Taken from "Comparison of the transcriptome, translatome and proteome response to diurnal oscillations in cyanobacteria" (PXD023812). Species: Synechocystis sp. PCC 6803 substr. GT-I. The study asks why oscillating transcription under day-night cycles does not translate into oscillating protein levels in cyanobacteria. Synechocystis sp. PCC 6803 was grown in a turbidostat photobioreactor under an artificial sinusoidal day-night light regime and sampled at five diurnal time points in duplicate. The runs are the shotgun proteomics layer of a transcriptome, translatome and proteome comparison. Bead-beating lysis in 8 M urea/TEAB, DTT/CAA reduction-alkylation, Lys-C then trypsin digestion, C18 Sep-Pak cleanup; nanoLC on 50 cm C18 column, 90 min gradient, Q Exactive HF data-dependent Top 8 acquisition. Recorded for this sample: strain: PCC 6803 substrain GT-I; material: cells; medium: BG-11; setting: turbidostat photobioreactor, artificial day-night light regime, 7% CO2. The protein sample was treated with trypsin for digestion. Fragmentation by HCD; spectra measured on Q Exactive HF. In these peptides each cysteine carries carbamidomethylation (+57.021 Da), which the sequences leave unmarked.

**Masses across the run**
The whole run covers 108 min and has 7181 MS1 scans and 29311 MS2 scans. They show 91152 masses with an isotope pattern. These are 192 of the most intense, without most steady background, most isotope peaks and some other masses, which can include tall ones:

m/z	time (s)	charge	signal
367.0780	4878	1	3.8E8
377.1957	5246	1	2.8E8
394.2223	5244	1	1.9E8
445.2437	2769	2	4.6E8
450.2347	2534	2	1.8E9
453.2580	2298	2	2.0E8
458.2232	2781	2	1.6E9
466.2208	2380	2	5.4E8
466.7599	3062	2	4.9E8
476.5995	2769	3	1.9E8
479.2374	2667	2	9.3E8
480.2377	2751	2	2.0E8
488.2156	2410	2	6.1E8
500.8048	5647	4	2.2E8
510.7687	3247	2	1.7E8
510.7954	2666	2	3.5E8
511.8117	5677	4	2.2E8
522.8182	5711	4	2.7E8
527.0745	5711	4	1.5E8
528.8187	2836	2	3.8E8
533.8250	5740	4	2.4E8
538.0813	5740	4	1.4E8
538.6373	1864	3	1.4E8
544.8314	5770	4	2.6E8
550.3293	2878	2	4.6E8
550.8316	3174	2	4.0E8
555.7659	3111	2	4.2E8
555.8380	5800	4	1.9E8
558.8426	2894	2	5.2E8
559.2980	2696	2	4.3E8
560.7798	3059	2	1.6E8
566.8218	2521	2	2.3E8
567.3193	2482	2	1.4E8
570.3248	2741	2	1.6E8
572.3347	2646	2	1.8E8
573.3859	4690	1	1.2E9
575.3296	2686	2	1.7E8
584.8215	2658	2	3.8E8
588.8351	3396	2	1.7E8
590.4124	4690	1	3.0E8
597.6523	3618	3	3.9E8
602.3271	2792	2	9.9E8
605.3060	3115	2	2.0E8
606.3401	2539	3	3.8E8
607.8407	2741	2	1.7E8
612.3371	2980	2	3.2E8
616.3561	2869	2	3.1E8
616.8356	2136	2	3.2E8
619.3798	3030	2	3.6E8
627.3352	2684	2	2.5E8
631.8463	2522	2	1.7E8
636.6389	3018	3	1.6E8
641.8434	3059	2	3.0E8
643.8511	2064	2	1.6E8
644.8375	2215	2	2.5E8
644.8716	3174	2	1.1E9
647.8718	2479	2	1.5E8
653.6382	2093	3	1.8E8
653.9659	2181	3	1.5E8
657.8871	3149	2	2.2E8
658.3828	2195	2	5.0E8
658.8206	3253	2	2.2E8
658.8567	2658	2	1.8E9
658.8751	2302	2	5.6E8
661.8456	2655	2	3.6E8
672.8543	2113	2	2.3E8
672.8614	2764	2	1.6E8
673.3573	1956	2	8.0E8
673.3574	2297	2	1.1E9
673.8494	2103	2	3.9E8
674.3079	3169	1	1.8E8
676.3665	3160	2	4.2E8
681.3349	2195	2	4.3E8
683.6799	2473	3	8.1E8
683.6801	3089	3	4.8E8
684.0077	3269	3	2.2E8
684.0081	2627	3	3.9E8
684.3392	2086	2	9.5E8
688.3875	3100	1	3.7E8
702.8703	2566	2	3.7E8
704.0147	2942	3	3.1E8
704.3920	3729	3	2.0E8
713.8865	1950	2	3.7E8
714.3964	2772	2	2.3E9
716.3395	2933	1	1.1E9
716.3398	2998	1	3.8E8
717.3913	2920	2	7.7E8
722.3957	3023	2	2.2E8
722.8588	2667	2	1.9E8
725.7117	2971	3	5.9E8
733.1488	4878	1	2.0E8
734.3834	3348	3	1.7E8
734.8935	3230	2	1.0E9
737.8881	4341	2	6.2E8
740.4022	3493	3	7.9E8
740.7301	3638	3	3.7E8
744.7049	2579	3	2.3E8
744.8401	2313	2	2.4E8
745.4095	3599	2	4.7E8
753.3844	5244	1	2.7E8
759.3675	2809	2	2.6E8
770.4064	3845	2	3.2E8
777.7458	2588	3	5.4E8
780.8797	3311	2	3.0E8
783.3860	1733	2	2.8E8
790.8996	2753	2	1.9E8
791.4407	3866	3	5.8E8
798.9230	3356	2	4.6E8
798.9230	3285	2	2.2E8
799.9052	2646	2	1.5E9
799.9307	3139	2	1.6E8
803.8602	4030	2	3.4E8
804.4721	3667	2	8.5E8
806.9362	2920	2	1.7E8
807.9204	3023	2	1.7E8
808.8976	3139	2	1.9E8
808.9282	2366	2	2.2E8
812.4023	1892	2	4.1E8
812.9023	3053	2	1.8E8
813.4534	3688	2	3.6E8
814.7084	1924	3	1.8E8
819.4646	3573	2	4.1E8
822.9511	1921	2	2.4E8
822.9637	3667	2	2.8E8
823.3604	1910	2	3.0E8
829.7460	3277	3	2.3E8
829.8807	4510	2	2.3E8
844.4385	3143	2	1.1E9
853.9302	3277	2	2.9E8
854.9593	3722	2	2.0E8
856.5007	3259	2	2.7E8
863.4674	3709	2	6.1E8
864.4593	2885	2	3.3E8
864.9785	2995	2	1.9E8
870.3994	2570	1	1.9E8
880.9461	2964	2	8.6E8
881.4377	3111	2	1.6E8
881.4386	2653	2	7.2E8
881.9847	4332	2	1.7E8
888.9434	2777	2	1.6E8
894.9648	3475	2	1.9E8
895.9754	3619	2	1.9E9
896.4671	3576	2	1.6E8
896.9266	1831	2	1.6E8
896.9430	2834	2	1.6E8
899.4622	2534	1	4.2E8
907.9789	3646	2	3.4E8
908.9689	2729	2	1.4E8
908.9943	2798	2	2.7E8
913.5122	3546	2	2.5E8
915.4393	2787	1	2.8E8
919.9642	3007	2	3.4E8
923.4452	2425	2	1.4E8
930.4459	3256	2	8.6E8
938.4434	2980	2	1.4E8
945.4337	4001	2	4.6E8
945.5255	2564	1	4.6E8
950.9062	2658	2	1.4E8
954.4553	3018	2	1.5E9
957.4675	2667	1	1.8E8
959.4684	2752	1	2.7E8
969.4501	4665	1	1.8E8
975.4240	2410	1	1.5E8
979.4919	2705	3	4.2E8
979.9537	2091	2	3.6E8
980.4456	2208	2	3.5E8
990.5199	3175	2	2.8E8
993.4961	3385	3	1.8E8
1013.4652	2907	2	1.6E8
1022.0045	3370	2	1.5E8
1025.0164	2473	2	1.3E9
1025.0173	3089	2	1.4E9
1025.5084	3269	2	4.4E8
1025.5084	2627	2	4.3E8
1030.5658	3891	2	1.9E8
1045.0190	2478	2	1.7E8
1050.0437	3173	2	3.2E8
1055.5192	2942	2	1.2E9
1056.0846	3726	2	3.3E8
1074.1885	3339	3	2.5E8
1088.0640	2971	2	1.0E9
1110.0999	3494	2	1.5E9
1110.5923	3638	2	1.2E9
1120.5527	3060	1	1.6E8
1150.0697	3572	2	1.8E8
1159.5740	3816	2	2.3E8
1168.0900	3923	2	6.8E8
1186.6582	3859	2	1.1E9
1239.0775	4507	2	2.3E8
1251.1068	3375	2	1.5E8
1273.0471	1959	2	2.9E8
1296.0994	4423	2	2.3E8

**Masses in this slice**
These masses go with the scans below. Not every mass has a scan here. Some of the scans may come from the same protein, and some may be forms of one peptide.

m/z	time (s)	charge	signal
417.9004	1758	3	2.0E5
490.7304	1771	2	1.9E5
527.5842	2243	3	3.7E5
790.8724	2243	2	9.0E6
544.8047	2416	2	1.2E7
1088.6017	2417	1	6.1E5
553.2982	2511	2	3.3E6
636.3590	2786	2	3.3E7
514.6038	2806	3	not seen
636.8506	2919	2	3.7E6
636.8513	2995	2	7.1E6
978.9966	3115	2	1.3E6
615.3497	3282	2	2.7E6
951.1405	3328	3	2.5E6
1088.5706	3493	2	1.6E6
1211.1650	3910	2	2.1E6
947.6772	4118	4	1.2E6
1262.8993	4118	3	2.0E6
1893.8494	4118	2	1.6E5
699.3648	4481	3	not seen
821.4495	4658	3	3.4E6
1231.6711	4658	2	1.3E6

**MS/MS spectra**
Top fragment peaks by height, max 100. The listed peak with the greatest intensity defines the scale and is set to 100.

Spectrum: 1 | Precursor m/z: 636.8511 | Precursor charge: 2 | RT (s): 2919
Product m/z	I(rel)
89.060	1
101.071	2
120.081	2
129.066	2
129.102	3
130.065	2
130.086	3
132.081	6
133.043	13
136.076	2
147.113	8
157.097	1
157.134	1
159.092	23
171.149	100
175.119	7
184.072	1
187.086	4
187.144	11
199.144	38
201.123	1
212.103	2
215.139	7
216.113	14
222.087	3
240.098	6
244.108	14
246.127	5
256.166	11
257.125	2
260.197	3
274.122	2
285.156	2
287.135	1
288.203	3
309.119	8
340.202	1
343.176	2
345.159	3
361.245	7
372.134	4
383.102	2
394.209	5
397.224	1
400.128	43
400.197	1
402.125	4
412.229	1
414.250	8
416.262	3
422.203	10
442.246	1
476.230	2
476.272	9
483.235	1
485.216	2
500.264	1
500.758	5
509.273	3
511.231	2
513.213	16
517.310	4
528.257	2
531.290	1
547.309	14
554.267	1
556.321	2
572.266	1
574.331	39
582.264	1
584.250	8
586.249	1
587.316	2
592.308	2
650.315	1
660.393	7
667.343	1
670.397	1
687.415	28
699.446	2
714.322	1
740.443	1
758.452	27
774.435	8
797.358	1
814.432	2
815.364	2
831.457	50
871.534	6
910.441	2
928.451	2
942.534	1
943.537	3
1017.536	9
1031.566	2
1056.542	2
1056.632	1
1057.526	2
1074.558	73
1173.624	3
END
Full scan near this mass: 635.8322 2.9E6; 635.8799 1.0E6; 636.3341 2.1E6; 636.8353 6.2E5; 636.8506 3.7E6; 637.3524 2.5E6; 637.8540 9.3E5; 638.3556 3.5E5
Ranking:
- VVGWGNLAN(+0.98)TIK, confident
Protein: Thylakoid-associated single-stranded DNA-binding protein slr1034 (slr1034, P73145)
Ion assignments: 147.113 y1 | 260.197 y2 | 361.245 y3 | 476.272 y4 | 547.309 y5 | 660.393 y6 | 774.435 y7 | 831.457 y8 | 1017.536 y9 | 509.273 y9++ | 1074.558 y10 | 1173.624 y11 | 587.316 y11++ | 199.144 b2 | 256.166 b3 | 442.246 b4 | 129.102 y1-H2O | 130.086 y1-NH3 | 814.432 y8-NH3 | 500.264 y9-H2O++ | 500.758 y9-NH3++ | 1056.542 y10-H2O | 1057.526 y10-NH3 | 171.149 a2 | 414.250 a4 | 157.097 VG internal | 187.144 TI-CO internal | 215.139 TI internal | 216.113 GW-CO internal | 244.108 GW internal | 285.156 GNL internal | 343.176 VGW internal | 400.197 VGWG internal | 159.092 imm. W

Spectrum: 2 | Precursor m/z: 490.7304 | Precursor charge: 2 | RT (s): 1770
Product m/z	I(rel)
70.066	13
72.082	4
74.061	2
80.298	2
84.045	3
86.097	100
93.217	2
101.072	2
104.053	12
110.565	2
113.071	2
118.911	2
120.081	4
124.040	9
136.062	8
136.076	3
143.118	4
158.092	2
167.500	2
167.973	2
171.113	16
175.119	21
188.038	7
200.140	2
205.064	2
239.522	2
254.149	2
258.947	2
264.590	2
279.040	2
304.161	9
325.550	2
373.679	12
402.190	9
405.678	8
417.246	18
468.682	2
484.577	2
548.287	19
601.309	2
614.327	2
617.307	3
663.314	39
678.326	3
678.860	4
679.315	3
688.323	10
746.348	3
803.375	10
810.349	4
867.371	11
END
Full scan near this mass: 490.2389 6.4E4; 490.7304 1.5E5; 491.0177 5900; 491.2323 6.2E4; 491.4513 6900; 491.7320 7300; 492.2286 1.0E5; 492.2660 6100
Ranking:
- LGM(+15.99)N(+0.98)MIER, confident
Protein: Thylakoid-associated single-stranded DNA-binding protein slr1034 (slr1034, P73145)
Ion assignments: 175.119 y1 | 304.161 y2 | 417.246 y3 | 548.287 y4 | 663.314 y5 | 810.349 y6 | 405.678 y6++ | 867.371 y7 | 171.113 b2 | 158.092 y1-NH3 | 746.348 y6-CH4SO | 373.679 y6-CH4SO++ | 803.375 y7-CH4SO | 254.149 b3-CH4SO | 143.118 a2 | 205.064 GM(+15.99) internal | 84.045 imm. E-H2O | 86.097 imm. L/I | 104.053 imm. M

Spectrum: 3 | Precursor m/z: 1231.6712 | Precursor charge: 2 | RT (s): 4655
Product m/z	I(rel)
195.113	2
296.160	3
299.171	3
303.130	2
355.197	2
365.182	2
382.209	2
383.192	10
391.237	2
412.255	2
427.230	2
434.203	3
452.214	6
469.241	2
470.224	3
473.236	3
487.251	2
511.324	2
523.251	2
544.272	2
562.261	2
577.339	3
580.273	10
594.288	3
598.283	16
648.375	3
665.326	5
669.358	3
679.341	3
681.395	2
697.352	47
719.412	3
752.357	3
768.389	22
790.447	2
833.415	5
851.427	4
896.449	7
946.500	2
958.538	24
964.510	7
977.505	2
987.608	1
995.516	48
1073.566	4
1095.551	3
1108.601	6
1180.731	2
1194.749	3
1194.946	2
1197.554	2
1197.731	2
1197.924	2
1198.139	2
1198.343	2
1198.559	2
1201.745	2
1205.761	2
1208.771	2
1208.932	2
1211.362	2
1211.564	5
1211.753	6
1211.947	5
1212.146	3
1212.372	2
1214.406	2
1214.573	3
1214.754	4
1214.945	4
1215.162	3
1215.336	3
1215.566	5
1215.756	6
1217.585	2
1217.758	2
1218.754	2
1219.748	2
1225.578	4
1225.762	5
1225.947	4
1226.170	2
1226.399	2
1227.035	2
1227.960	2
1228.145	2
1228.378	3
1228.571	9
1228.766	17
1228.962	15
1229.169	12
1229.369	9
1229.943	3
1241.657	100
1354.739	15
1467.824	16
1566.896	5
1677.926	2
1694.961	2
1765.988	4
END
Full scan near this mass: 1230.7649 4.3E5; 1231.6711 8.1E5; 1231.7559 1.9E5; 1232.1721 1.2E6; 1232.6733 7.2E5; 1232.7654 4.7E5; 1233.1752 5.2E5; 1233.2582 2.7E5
Ranking:
- (-17.03)-QLASSQVAQVLIPADPAAAASVLMK, confident
Protein: Sensory transduction histidine kinase (slr0073, Q55788)
Ion assignments: 391.237 y3 | 577.339 y5 | 648.375 y6 | 719.412 y7 | 790.447 y8 | 958.538 y10 | 1073.566 y11 | 1241.657 y13 | 1354.739 y14 | 1467.824 y15 | 1566.896 y16 | 1694.961 y17 | 1765.988 y18 | 296.160 b3 | 383.192 b4 | 470.224 b5 | 598.283 b6 | 697.352 b7 | 768.389 b8 | 896.449 b9 | 995.516 b10 | 1108.601 b11 | 669.358 y14-NH3++ | 1677.926 y17-NH3 | 365.182 b4-H2O | 452.214 b5-H2O | 580.273 b6-H2O | 679.341 b7-H2O | 977.505 b10-H2O | 355.197 a4 | 299.171 QVA internal | 303.130 SSQ internal | 382.209 PAAAA internal | 412.255 AQVL internal | 427.230 QVAQ internal | 469.241 PAAAAS internal | 523.251 PADPAA internal

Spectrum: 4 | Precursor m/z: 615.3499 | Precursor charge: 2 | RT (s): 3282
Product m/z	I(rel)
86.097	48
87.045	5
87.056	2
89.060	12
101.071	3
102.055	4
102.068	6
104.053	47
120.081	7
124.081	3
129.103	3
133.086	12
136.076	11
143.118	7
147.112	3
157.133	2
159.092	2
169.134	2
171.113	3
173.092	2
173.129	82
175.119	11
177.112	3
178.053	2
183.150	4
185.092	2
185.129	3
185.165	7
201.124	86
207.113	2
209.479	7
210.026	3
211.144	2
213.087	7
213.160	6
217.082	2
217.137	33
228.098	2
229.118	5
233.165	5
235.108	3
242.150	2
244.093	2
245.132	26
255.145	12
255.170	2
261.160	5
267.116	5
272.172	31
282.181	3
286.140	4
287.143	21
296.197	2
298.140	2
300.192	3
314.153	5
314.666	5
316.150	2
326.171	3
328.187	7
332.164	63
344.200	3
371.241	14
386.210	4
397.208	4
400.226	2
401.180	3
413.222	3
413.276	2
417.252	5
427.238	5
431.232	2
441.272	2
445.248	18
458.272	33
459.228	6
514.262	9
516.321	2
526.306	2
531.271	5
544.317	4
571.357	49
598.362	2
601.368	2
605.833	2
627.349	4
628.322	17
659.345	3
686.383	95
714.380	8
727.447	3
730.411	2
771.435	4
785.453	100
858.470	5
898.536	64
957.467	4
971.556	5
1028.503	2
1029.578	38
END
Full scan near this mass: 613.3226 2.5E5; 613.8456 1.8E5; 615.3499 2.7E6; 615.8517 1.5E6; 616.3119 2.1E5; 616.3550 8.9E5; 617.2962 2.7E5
Ranking:
- SLMLVDISVPR, confident
Protein: Glutamyl-tRNA reductase (hemA, P28463)
Ion assignments: 175.119 y1 | 272.172 y2 | 371.241 y3 | 458.272 y4 | 571.357 y5 | 686.383 y6 | 785.453 y7 | 898.536 y8 | 1029.578 y9 | 201.124 b2 | 332.164 b3 | 445.248 b4 | 544.317 b5 | 659.345 b6 | 255.145 y2-NH3 | 314.153 b3-H2O | 427.238 b4-H2O | 526.306 b5-H2O | 173.129 a2 | 417.252 a4 | 516.321 a5 | 185.165 LV-CO internal | 213.160 LV internal | 217.137 LM-CO internal | 229.118 DI internal | 245.132 LM internal | 282.181 ISV-H2O internal | 298.140 DIS-H2O internal | 300.192 ISV internal | 316.150 DIS internal | 328.187 LVD internal | 344.200 MLV internal | 441.272 LVDI internal | 459.228 MLVD internal | 86.097 imm. L/I | 104.053 imm. M

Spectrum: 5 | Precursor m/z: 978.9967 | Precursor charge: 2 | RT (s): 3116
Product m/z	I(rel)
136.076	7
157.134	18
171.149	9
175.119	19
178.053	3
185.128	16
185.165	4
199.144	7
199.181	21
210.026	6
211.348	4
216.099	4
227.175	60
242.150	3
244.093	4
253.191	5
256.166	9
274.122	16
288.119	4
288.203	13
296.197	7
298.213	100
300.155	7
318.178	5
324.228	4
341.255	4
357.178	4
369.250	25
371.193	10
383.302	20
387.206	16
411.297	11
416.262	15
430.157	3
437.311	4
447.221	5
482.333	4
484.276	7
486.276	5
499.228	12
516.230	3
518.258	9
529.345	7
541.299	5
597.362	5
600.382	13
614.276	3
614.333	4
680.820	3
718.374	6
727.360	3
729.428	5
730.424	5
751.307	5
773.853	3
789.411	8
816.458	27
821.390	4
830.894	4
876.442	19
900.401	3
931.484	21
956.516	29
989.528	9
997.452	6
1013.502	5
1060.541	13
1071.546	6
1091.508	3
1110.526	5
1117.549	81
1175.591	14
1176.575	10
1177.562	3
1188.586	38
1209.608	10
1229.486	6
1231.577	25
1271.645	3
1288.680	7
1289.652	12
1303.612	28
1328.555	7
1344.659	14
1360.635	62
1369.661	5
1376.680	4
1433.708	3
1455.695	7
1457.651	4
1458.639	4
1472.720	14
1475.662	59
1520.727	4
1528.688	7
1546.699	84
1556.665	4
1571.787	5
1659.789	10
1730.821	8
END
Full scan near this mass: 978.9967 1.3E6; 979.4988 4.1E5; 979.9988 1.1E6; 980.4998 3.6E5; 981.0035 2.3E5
Ranking:
- LLAIADGN(+0.98)AGEDSEALQLR, confident
Protein: Homoserine dehydrogenase (hom, P52986)
Ion assignments: 175.119 y1 | 288.203 y2 | 416.262 y3 | 529.345 y4 | 600.382 y5 | 729.428 y6 | 816.458 y7 | 931.484 y8 | 1117.549 y10 | 1188.586 y11 | 1303.612 y12 | 1360.635 y13 | 680.820 y13++ | 1475.662 y14 | 1546.699 y15 | 773.853 y15++ | 1659.789 y16 | 1730.821 y17 | 227.175 b2 | 298.213 b3 | 411.297 b4 | 482.333 b5 | 597.362 b6 | 1457.651 y14-H2O | 1458.639 y14-NH3 | 1528.688 y15-H2O | 821.390 y16-H2O++ | 199.181 a2 | 383.302 a4 | 157.134 LA-CO internal | 185.128 LA internal | 242.150 LQ internal | 244.093 ADG internal | 256.166 AIA internal | 288.119 SEA internal | 300.155 IAD internal | 357.178 IADG internal | 369.250 LAIA internal | 371.193 AIAD internal

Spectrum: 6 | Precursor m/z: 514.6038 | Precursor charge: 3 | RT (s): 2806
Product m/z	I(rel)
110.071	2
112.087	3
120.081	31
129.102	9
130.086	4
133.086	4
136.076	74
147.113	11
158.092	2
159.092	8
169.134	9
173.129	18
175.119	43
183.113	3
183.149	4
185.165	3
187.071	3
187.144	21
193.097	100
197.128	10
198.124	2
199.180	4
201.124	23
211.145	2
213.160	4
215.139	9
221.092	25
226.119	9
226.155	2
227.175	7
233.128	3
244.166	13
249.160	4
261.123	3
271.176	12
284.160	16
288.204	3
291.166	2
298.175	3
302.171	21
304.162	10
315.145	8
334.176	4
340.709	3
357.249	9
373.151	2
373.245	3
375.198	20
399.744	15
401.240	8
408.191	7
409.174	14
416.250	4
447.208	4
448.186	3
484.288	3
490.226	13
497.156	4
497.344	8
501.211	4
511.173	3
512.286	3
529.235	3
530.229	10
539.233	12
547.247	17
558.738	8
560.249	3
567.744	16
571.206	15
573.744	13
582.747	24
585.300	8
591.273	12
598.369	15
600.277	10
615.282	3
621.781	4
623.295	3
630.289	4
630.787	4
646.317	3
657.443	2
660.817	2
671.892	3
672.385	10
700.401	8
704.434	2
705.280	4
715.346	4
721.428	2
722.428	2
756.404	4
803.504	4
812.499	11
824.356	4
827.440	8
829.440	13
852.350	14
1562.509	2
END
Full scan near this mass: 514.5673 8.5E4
Ranking:
- ADWQVIEGNITAPK, fairly confident
Protein: Arginine biosynthesis bifunctional protein ArgJ (argJ, P74122)
Ion assignments: 147.113 y1 | 244.166 y2 | 416.250 y4 | 700.401 y7 | 829.440 y8 | 187.071 b2 | 373.151 b3 | 501.211 b4 | 600.277 b5 | 129.102 y1-H2O | 130.086 y1-NH3 | 226.155 y2-H2O | 298.175 y3-NH3 | 159.092 imm. W

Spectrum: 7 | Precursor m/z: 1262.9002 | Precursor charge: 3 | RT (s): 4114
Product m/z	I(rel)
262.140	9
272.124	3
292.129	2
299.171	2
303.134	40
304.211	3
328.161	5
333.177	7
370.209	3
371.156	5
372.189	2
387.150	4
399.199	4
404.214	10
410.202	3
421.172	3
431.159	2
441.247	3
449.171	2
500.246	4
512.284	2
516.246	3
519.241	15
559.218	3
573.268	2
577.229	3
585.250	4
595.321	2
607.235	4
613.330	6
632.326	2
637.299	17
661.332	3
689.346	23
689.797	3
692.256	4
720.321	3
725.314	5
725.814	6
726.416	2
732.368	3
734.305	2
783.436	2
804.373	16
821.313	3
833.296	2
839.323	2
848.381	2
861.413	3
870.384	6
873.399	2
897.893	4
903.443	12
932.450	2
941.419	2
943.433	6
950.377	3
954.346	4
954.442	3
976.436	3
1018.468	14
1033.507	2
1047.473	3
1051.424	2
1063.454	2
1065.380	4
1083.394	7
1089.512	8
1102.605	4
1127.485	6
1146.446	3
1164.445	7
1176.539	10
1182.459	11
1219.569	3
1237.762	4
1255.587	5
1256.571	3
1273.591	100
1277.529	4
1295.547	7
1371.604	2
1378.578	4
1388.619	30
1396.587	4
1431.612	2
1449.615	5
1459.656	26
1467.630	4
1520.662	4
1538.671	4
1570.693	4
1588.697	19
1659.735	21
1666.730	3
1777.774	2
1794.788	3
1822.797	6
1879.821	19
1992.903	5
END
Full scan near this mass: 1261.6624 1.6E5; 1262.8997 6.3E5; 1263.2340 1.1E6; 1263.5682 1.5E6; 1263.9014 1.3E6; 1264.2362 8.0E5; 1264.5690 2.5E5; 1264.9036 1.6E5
Ranking:
- MTSEGADFDEVLTAAQQLGYAEADPSADVDGLDAADK, confident
Protein: Homoserine dehydrogenase (hom, P52986)
Ion assignments: 262.140 y2 | 333.177 y3 | 404.214 y4 | 519.241 y5 | 632.326 y6 | 689.346 y7 | 804.373 y8 | 903.443 y9 | 1018.468 y10 | 1089.512 y11 | 1176.539 y12 | 1273.591 y13 | 637.299 y13++ | 1388.619 y14 | 1459.656 y15 | 1588.697 y16 | 1659.735 y17 | 1822.797 y18 | 1879.821 y19 | 1992.903 y20 | 449.171 b4 | 577.229 b6 | 692.256 b7 | 839.323 b8 | 954.346 b9 | 1083.394 b10 | 1182.459 b11 | 1295.547 b12 | 1396.587 b13 | 1467.630 b14 | 1538.671 b15 | 1666.730 b16 | 1794.788 b17 | 1255.587 y13-H2O | 1256.571 y13-NH3 | 1570.693 y16-H2O | 431.159 b4-H2O | 559.218 b6-H2O | 821.313 b8-H2O | 1065.380 b10-H2O | 1164.445 b11-H2O | 1277.529 b12-H2O | 1378.578 b13-H2O | 1449.615 b14-H2O | 1520.662 b15-H2O | 292.129 a3 | 421.172 a4 | 272.124 AEA internal | 299.171 QLG internal | 328.161 AQQ internal | 370.209 QQL internal | 371.156 ADPS internal | 372.189 TAAQ internal | 387.150 AEAD internal | 399.199 AAQQ internal | 441.247 AQQL internal | 585.250 PSADVD internal

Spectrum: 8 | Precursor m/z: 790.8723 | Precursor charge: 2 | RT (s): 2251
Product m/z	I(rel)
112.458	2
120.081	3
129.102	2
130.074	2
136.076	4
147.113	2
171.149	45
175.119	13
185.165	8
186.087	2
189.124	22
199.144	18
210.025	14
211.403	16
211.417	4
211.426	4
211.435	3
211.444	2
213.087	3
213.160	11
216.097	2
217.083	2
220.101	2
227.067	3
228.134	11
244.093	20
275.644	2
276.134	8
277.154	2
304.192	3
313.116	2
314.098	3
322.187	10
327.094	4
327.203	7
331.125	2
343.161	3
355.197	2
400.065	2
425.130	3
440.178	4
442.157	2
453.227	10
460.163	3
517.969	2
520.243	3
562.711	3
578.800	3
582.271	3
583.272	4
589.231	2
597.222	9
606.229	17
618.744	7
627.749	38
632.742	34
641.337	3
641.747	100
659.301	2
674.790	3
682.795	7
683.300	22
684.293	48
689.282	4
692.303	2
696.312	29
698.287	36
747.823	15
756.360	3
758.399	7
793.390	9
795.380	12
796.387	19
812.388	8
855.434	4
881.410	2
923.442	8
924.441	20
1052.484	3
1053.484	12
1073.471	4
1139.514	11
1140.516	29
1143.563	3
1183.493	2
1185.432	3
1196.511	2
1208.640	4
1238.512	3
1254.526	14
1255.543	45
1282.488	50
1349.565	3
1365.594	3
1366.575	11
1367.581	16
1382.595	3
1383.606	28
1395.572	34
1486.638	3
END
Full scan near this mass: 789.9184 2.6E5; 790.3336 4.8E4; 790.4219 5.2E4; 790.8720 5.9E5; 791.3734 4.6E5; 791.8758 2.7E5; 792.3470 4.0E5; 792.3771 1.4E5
Ranking:
- VVQDSEQVNEMFR, confident
Protein: Sensory transduction histidine kinase (slr0073, Q55788)
Ion assignments: 175.119 y1 | 322.187 y2 | 453.227 y3 | 582.271 y4 | 696.312 y5 | 795.380 y6 | 923.442 y7 | 1052.484 y8 | 1139.514 y9 | 1382.595 y11 | 199.144 b2 | 327.203 b3 | 682.795 y11-H2O++ | 171.149 a2 | 313.116 QDS-H2O internal | 331.125 QDS internal | 343.161 VQD internal | 120.081 imm. F

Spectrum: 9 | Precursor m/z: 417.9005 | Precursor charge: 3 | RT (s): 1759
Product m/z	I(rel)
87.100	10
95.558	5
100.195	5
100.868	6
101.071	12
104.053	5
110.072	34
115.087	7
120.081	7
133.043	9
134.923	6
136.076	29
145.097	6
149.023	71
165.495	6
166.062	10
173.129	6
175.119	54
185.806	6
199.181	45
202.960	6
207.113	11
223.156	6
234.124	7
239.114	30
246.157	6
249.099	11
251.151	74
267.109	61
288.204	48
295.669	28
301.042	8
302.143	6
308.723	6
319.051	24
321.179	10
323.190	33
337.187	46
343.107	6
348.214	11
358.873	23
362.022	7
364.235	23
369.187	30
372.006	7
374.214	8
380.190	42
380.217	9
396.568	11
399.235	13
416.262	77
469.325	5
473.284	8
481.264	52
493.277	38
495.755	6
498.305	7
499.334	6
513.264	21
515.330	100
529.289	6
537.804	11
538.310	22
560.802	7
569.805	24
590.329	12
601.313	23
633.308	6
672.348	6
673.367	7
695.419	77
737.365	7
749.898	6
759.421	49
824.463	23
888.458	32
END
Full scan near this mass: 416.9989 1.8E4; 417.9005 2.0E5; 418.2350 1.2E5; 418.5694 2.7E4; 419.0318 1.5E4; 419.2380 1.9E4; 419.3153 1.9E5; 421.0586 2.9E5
Ranking:
- ILHEPM(+15.99)VQLR, confident
Protein: Glutamyl-tRNA reductase (hemA, P28463)
Ion assignments: 175.119 y1 | 288.204 y2 | 416.262 y3 | 515.330 y4 | 759.421 y6 | 380.217 y6++ | 888.458 y7 | 513.264 y8++ | 569.805 y9++ | 364.235 b3 | 493.277 b4 | 590.329 b5 | 295.669 b5++ | 737.365 b6 | 369.187 b6++ | 399.235 y3-NH3 | 498.305 y4-NH3 | 695.419 y6-CH4SO | 348.214 y6-CH4SO++ | 824.463 y7-CH4SO | 481.264 y8-CH4SO++ | 537.804 y9-CH4SO++ | 560.802 y9-H2O++ | 673.367 b6-CH4SO | 199.181 a2 | 396.568 precursor-CH4SO+++ | 223.156 LH-CO internal | 239.114 HE-CO internal | 249.099 HE-H2O internal | 251.151 LH internal | 267.109 HE internal | 380.190 LHE internal | 101.071 imm. Q | 104.053 imm. M | 110.072 imm. H

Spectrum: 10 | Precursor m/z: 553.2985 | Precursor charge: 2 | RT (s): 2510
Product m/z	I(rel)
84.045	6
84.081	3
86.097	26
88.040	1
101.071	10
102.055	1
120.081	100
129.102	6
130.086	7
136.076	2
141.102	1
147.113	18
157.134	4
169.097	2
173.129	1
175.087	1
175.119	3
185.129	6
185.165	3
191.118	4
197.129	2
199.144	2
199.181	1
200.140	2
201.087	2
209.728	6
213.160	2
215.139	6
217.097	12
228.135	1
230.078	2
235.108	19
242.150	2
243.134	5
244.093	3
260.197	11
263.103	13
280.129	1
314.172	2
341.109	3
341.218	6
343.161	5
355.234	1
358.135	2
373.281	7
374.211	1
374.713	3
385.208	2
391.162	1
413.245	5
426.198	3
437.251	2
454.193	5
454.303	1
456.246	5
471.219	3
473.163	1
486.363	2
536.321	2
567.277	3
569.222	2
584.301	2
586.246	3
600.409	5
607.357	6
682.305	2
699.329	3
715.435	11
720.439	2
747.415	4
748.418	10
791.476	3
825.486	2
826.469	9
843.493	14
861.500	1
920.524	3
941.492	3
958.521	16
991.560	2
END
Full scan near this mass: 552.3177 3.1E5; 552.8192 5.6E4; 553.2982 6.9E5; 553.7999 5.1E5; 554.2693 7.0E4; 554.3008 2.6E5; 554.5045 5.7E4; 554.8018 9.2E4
Ranking:
- FDQN(+0.98)NLLIK, fairly confident
Protein: Arginine biosynthesis bifunctional protein ArgJ (argJ, P74122)
Ion assignments: 147.113 y1 | 260.197 y2 | 373.281 y3 | 486.363 y4 | 600.409 y5 | 715.435 y6 | 843.493 y7 | 958.521 y8 | 263.103 b2 | 391.162 b3 | 129.102 y1-H2O | 130.086 y1-NH3 | 826.469 y7-NH3 | 941.492 y8-NH3 | 235.108 a2 | 200.140 NL-CO internal | 228.135 NL internal | 230.078 N(+0.98)N internal | 244.093 DQ internal | 341.218 NLL internal | 343.161 N(+0.98)NL internal | 358.135 QN(+0.98)N internal | 454.303 NLLI internal | 456.246 N(+0.98)NLL internal | 471.219 QN(+0.98)NL internal | 473.163 DQN(+0.98)N internal | 84.045 imm. Q-NH3 | 84.081 imm. K-NH3 | 86.097 imm. L/I | 88.040 imm. D | 101.071 imm. Q | 120.081 imm. F

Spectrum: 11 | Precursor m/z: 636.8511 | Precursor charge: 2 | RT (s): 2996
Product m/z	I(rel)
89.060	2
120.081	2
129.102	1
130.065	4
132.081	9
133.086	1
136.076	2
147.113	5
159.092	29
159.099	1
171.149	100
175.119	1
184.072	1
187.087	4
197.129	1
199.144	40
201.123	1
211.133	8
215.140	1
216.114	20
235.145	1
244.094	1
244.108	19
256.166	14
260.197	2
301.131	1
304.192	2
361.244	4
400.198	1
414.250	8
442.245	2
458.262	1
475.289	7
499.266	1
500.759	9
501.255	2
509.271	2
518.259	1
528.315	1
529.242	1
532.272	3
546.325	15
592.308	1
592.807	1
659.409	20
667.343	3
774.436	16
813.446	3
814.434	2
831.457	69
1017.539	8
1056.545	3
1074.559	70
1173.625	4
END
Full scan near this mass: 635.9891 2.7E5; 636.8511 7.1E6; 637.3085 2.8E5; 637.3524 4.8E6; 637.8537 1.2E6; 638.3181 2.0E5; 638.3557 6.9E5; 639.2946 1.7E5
Same precursor as scan 1. A modification may sit on another residue here, which would move the fragments between the two sites. Recurring here: scan 1's y2, y3, y7, y8, y9, y9++, y10 and y11.
Ranking:
- VVGWGN(+0.98)LANTIK, confident
Protein: Thylakoid-associated single-stranded DNA-binding protein slr1034 (slr1034, P73145)
Ion assignments: 147.113 y1 | 260.197 y2 | 361.244 y3 | 475.289 y4 | 546.325 y5 | 659.409 y6 | 774.436 y7 | 831.457 y8 | 1017.539 y9 | 509.271 y9++ | 1074.559 y10 | 1173.625 y11 | 199.144 b2 | 256.166 b3 | 442.245 b4 | 499.266 b5 | 129.102 y1-H2O | 458.262 y4-NH3 | 528.315 y5-H2O | 813.446 y8-H2O | 814.434 y8-NH3 | 500.759 y9-NH3++ | 1056.545 y10-H2O | 171.149 a2 | 414.250 a4 | 197.129 TI-H2O internal | 215.140 TI internal | 216.114 GW-CO internal | 244.108 GW internal | 301.131 GWG internal | 400.198 VGWG internal | 159.092 imm. W

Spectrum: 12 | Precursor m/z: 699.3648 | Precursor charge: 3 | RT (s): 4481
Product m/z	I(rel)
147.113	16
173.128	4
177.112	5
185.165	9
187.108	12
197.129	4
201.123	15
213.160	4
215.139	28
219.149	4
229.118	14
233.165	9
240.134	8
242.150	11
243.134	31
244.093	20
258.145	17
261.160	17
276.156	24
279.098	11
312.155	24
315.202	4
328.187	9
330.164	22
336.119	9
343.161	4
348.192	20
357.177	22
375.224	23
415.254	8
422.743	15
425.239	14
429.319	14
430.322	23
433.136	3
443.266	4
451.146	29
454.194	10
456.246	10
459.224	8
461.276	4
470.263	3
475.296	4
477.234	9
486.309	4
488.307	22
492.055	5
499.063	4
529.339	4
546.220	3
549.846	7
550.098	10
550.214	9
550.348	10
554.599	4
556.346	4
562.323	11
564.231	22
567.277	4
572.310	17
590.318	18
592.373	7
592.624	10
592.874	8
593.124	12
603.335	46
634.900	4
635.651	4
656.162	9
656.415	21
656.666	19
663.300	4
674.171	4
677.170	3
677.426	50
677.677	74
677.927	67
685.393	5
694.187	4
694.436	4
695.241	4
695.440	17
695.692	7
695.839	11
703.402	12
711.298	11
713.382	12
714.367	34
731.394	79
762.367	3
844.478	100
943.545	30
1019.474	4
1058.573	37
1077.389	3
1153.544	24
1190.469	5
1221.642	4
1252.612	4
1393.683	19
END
Ranking:
- LESLFLN(+0.98)GYDVLQDLVEK, fairly confident
Protein: Sensory transduction histidine kinase (slr0073, Q55788)
Ion assignments: 147.113 y1 | 276.156 y2 | 375.224 y3 | 488.307 y4 | 603.335 y5 | 731.394 y6 | 844.478 y7 | 422.743 y7++ | 943.545 y8 | 1058.573 y9 | 1221.642 y10 | 1393.683 y12 | 243.134 b2 | 330.164 b3 | 590.318 b5 | 703.402 b6 | 1153.544 b10 | 1252.612 b11 | 258.145 y2-H2O | 713.382 y6-H2O | 714.367 y6-NH3 | 312.155 b3-H2O | 425.239 b4-H2O | 572.310 b5-H2O | 685.393 b6-H2O | 215.139 a2 | 562.323 a5 | 173.128 SL-CO internal | 185.165 VL-CO internal | 201.123 SL internal | 213.160 VL internal | 229.118 LN(+0.98) internal | 233.165 LF-CO internal | 242.150 LQ internal | 244.093 QD internal | 261.160 LF internal | 279.098 YD internal | 328.187 DVL internal | 336.119 N(+0.98)GY internal | 348.192 SLF internal | 357.177 LQD internal | 451.146 N(+0.98)GYD internal | 456.246 DVLQ internal | 461.276 SLFL internal | 470.263 LQDL internal | 477.234 ESLF internal

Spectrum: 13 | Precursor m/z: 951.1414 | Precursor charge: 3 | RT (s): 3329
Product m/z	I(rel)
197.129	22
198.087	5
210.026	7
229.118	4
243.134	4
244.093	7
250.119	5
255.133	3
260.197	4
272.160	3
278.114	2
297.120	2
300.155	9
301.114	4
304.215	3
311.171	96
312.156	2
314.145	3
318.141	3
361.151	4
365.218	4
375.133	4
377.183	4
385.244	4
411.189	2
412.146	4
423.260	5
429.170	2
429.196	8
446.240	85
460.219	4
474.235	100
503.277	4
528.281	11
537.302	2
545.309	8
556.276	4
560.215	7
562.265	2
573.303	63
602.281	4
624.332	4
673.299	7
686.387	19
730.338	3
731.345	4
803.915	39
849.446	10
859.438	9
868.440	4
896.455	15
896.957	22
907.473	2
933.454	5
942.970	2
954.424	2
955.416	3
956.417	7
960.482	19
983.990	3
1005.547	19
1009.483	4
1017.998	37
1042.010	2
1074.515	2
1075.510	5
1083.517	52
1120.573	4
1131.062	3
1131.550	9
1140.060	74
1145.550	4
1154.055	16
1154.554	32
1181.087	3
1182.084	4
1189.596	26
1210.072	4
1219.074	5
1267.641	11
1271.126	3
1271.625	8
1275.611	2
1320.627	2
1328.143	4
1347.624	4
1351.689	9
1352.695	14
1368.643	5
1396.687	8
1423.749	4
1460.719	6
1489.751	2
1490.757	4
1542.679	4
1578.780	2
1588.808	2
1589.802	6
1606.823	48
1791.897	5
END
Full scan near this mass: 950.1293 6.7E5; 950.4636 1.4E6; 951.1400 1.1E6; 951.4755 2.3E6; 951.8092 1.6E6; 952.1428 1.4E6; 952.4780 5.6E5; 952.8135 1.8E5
Ranking:
- (+26.02)-LGNYVLMDQGQPLEFDRPGASNYLK, fairly confident
Protein: Arginine biosynthesis bifunctional protein ArgJ (argJ, P74122)
Ion assignments: 260.197 y2 | 423.260 y3 | 537.302 y4 | 624.332 y5 | 849.446 y8 | 1005.547 y9 | 503.277 y9++ | 1120.573 y10 | 1267.641 y11 | 1396.687 y12 | 1606.823 y14 | 803.915 y14++ | 1791.897 y16 | 896.455 y16++ | 960.482 y17++ | 1017.998 y18++ | 1083.517 y19++ | 1140.060 y20++ | 1189.596 y21++ | 1271.126 y22++ | 1328.143 y23++ | 197.129 b2 | 311.171 b3 | 474.235 b4 | 573.303 b5 | 686.387 b6 | 1588.808 y14-H2O | 1589.802 y14-NH3 | 859.438 y15-NH3++ | 1009.483 y18-NH3++ | 1074.515 y19-H2O++ | 1131.062 y20-H2O++ | 1131.550 y20-NH3++ | 1181.087 y21-NH3++ | 556.276 b5-NH3 | 1042.010 b18-NH3++ | 446.240 a4 | 545.309 a5 | 243.134 LE internal | 244.093 DQ internal | 250.119 NY-CO internal | 278.114 NY internal | 301.114 DQG internal | 314.145 QGQ internal | 375.133 MDQ internal | 377.183 NYV internal | 429.170 DQGQ internal | 602.281 PLEFD internal | 896.957 y16++ isotope | 1271.625 y22++ isotope

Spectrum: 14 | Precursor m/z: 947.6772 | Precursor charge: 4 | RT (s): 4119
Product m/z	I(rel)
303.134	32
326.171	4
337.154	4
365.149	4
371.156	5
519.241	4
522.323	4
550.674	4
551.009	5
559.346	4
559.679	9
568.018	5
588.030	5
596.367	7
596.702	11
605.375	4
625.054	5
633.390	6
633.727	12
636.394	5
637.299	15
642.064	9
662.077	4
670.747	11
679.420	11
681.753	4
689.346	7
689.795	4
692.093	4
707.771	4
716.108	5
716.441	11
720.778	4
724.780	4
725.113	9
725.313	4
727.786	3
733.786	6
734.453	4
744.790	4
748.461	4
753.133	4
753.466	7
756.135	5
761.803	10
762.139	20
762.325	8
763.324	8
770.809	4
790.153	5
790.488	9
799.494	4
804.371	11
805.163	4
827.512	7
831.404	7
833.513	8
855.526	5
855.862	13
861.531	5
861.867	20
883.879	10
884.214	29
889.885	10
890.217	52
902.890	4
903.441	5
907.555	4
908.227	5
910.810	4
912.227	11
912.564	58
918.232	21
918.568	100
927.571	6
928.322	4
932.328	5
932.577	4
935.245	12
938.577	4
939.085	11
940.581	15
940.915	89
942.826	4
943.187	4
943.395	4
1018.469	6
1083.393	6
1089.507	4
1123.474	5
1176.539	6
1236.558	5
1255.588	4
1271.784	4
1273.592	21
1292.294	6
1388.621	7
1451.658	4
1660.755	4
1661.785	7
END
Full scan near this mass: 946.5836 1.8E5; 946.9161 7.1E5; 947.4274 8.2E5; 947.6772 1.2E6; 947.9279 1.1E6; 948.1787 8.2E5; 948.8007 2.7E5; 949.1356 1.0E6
Ranking:
- MTSEGADFDEVLTAAQQLGYAEADPSADVDGLDAADK isolated at M+1, fairly confident
Protein: Homoserine dehydrogenase (hom, P52986)
Ion assignments: 519.241 y5 | 689.346 y7 | 804.371 y8 | 903.441 y9 | 1018.469 y10 | 1089.507 y11 | 1176.539 y12 | 1273.592 y13 | 637.299 y13++ | 1388.621 y14 | 1083.393 b10 | 1255.588 y13-H2O | 902.890 y18-H2O++ | 1660.755 y33-H2O++

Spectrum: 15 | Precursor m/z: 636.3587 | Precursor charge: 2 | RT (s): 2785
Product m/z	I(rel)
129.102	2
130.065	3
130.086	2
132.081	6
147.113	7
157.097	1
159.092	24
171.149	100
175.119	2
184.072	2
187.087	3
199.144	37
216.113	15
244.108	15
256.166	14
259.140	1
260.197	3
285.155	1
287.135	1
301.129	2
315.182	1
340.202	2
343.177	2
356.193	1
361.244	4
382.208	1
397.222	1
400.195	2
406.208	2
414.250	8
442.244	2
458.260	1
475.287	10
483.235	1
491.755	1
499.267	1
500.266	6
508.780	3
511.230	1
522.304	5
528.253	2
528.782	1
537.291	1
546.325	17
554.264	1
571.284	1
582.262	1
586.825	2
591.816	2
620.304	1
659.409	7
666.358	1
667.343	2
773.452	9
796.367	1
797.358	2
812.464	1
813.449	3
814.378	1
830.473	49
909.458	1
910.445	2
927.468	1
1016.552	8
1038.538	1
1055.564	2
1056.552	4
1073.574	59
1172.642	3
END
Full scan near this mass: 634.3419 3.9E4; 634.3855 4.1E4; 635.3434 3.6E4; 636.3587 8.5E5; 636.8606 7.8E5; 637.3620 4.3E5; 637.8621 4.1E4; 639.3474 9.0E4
Against scan 1, this peptide measures about 0.98 Da lighter. Recurring here: scan 1's b2, b3, b4, y1, y2 and y3. Moved by the same mass: that scan's y4 to 475.287, y5 to 546.325, y6 to 659.409, y7 to 773.452, y8 to 830.473.
Ranking:
- VVGWGNLANTIK, confident
Protein: Thylakoid-associated single-stranded DNA-binding protein slr1034 (slr1034, P73145)
Ion assignments: 147.113 y1 | 260.197 y2 | 361.244 y3 | 475.287 y4 | 546.325 y5 | 659.409 y6 | 773.452 y7 | 830.473 y8 | 1016.552 y9 | 508.780 y9++ | 1073.574 y10 | 537.291 y10++ | 1172.642 y11 | 586.825 y11++ | 199.144 b2 | 256.166 b3 | 442.244 b4 | 499.267 b5 | 129.102 y1-H2O | 130.086 y1-NH3 | 458.260 y4-NH3 | 812.464 y8-H2O | 813.449 y8-NH3 | 500.266 y9-NH3++ | 1055.564 y10-H2O | 1056.552 y10-NH3 | 528.782 y10-NH3++ | 171.149 a2 | 414.250 a4 | 157.097 VG internal | 216.113 GW-CO internal | 244.108 GW internal | 285.155 GNL internal | 287.135 ANT internal | 301.129 GWG internal | 343.177 VGW internal | 356.193 GNLA internal | 400.195 VGWG internal | 159.092 imm. W

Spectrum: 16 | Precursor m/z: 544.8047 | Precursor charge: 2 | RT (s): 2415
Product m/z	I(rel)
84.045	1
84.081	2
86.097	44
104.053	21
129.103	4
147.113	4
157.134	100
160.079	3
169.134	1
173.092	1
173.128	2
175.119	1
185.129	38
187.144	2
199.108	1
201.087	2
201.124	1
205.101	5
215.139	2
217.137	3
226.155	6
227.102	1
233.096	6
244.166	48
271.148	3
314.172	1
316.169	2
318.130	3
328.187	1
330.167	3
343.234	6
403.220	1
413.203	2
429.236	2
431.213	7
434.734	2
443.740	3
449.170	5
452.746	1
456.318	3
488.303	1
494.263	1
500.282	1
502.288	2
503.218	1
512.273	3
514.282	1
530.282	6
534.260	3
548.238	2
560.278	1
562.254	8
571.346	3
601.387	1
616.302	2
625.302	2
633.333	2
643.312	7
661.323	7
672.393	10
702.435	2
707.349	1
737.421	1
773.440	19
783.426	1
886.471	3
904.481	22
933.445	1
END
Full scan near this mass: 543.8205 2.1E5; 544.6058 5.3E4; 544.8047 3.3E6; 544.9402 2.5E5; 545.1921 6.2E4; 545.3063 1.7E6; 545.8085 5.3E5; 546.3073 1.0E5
Ranking:
- AIMTTDLVPK, confident
Protein: Arginine biosynthesis bifunctional protein ArgJ (argJ, P74122)
Ion assignments: 147.113 y1 | 244.166 y2 | 343.234 y3 | 456.318 y4 | 571.346 y5 | 672.393 y6 | 773.440 y7 | 904.481 y8 | 452.746 y8++ | 185.129 b2 | 316.169 b3 | 129.103 y1-H2O | 226.155 y2-H2O | 328.187 y6-NH3++ | 886.471 y8-H2O | 443.740 y8-H2O++ | 500.282 y9-H2O++ | 157.134 a2 | 205.101 MT-CO internal | 233.096 MT internal | 318.130 TTD internal | 330.167 TDL internal | 429.236 TDLV internal | 431.213 TTDL internal | 449.170 MTTD internal | 84.081 imm. K-NH3 | 86.097 imm. L/I | 104.053 imm. M

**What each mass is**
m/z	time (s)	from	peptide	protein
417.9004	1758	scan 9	ILHEPM(+15.99)VQLR	hemA
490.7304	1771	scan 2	LGM(+15.99)N(+0.98)MIER	slr1034
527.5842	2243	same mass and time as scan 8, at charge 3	VVQDSEQVNEMFR	Sensory transduction histidine kinase (Q55788)
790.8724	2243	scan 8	VVQDSEQVNEMFR	Sensory transduction histidine kinase (Q55788)
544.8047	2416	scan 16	AIMTTDLVPK	argJ
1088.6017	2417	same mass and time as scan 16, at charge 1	AIMTTDLVPK	argJ
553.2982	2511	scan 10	FDQN(+0.98)NLLIK	argJ
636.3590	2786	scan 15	VVGWGNLANTIK	slr1034
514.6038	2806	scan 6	ADWQVIEGNITAPK	argJ
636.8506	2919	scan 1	VVGWGNLAN(+0.98)TIK	slr1034
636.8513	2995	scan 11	VVGWGN(+0.98)LANTIK	slr1034
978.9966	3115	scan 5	LLAIADGN(+0.98)AGEDSEALQLR	hom
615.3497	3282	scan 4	SLMLVDISVPR	hemA
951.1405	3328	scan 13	(+26.02)-LGNYVLMDQGQPLEFDRPGASNYLK	argJ
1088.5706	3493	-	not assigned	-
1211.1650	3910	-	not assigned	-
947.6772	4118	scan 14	MTSEGADFDEVLTAAQQLGYAEADPSADVDGLDAADK isolated at M+1	hom
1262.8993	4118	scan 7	MTSEGADFDEVLTAAQQLGYAEADPSADVDGLDAADK	hom
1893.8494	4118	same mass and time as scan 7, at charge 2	MTSEGADFDEVLTAAQQLGYAEADPSADVDGLDAADK	hom
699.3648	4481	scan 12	LESLFLN(+0.98)GYDVLQDLVEK	Sensory transduction histidine kinase (Q55788)
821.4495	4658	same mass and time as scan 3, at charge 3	(-17.03)-QLASSQVAQVLIPADPAAAASVLMK	Sensory transduction histidine kinase (Q55788)
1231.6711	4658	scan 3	(-17.03)-QLASSQVAQVLIPADPAAAASVLMK	Sensory transduction histidine kinase (Q55788)

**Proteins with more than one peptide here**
- Scans 1, 2, 11 and 15: 2 peptides of Thylakoid-associated single-stranded DNA-binding protein slr1034 (slr1034, P73145). These scans cover residues 47-58 and 73-80 of its 129 residues.
- Scans 3, 8 and 12: 3 peptides of Sensory transduction histidine kinase (slr0073, Q55788). These scans cover residues 44-56, 98-115 and 273-297 of its 315 residues.
- Scans 4 and 9: 2 peptides of Glutamyl-tRNA reductase (hemA, P28463). These scans cover residues 273-283 and 390-399 of its 427 residues.
- Scans 5, 7 and 14: 2 peptides of Homoserine dehydrogenase (hom, P52986). These scans cover residues 166-202 and 245-263 of its 433 residues.
- Scans 6, 10, 13 and 16: 4 peptides of Arginine biosynthesis bifunctional protein ArgJ (argJ, P74122). These scans cover residues 2-15, 151-160 and 334-367 of its 413 residues.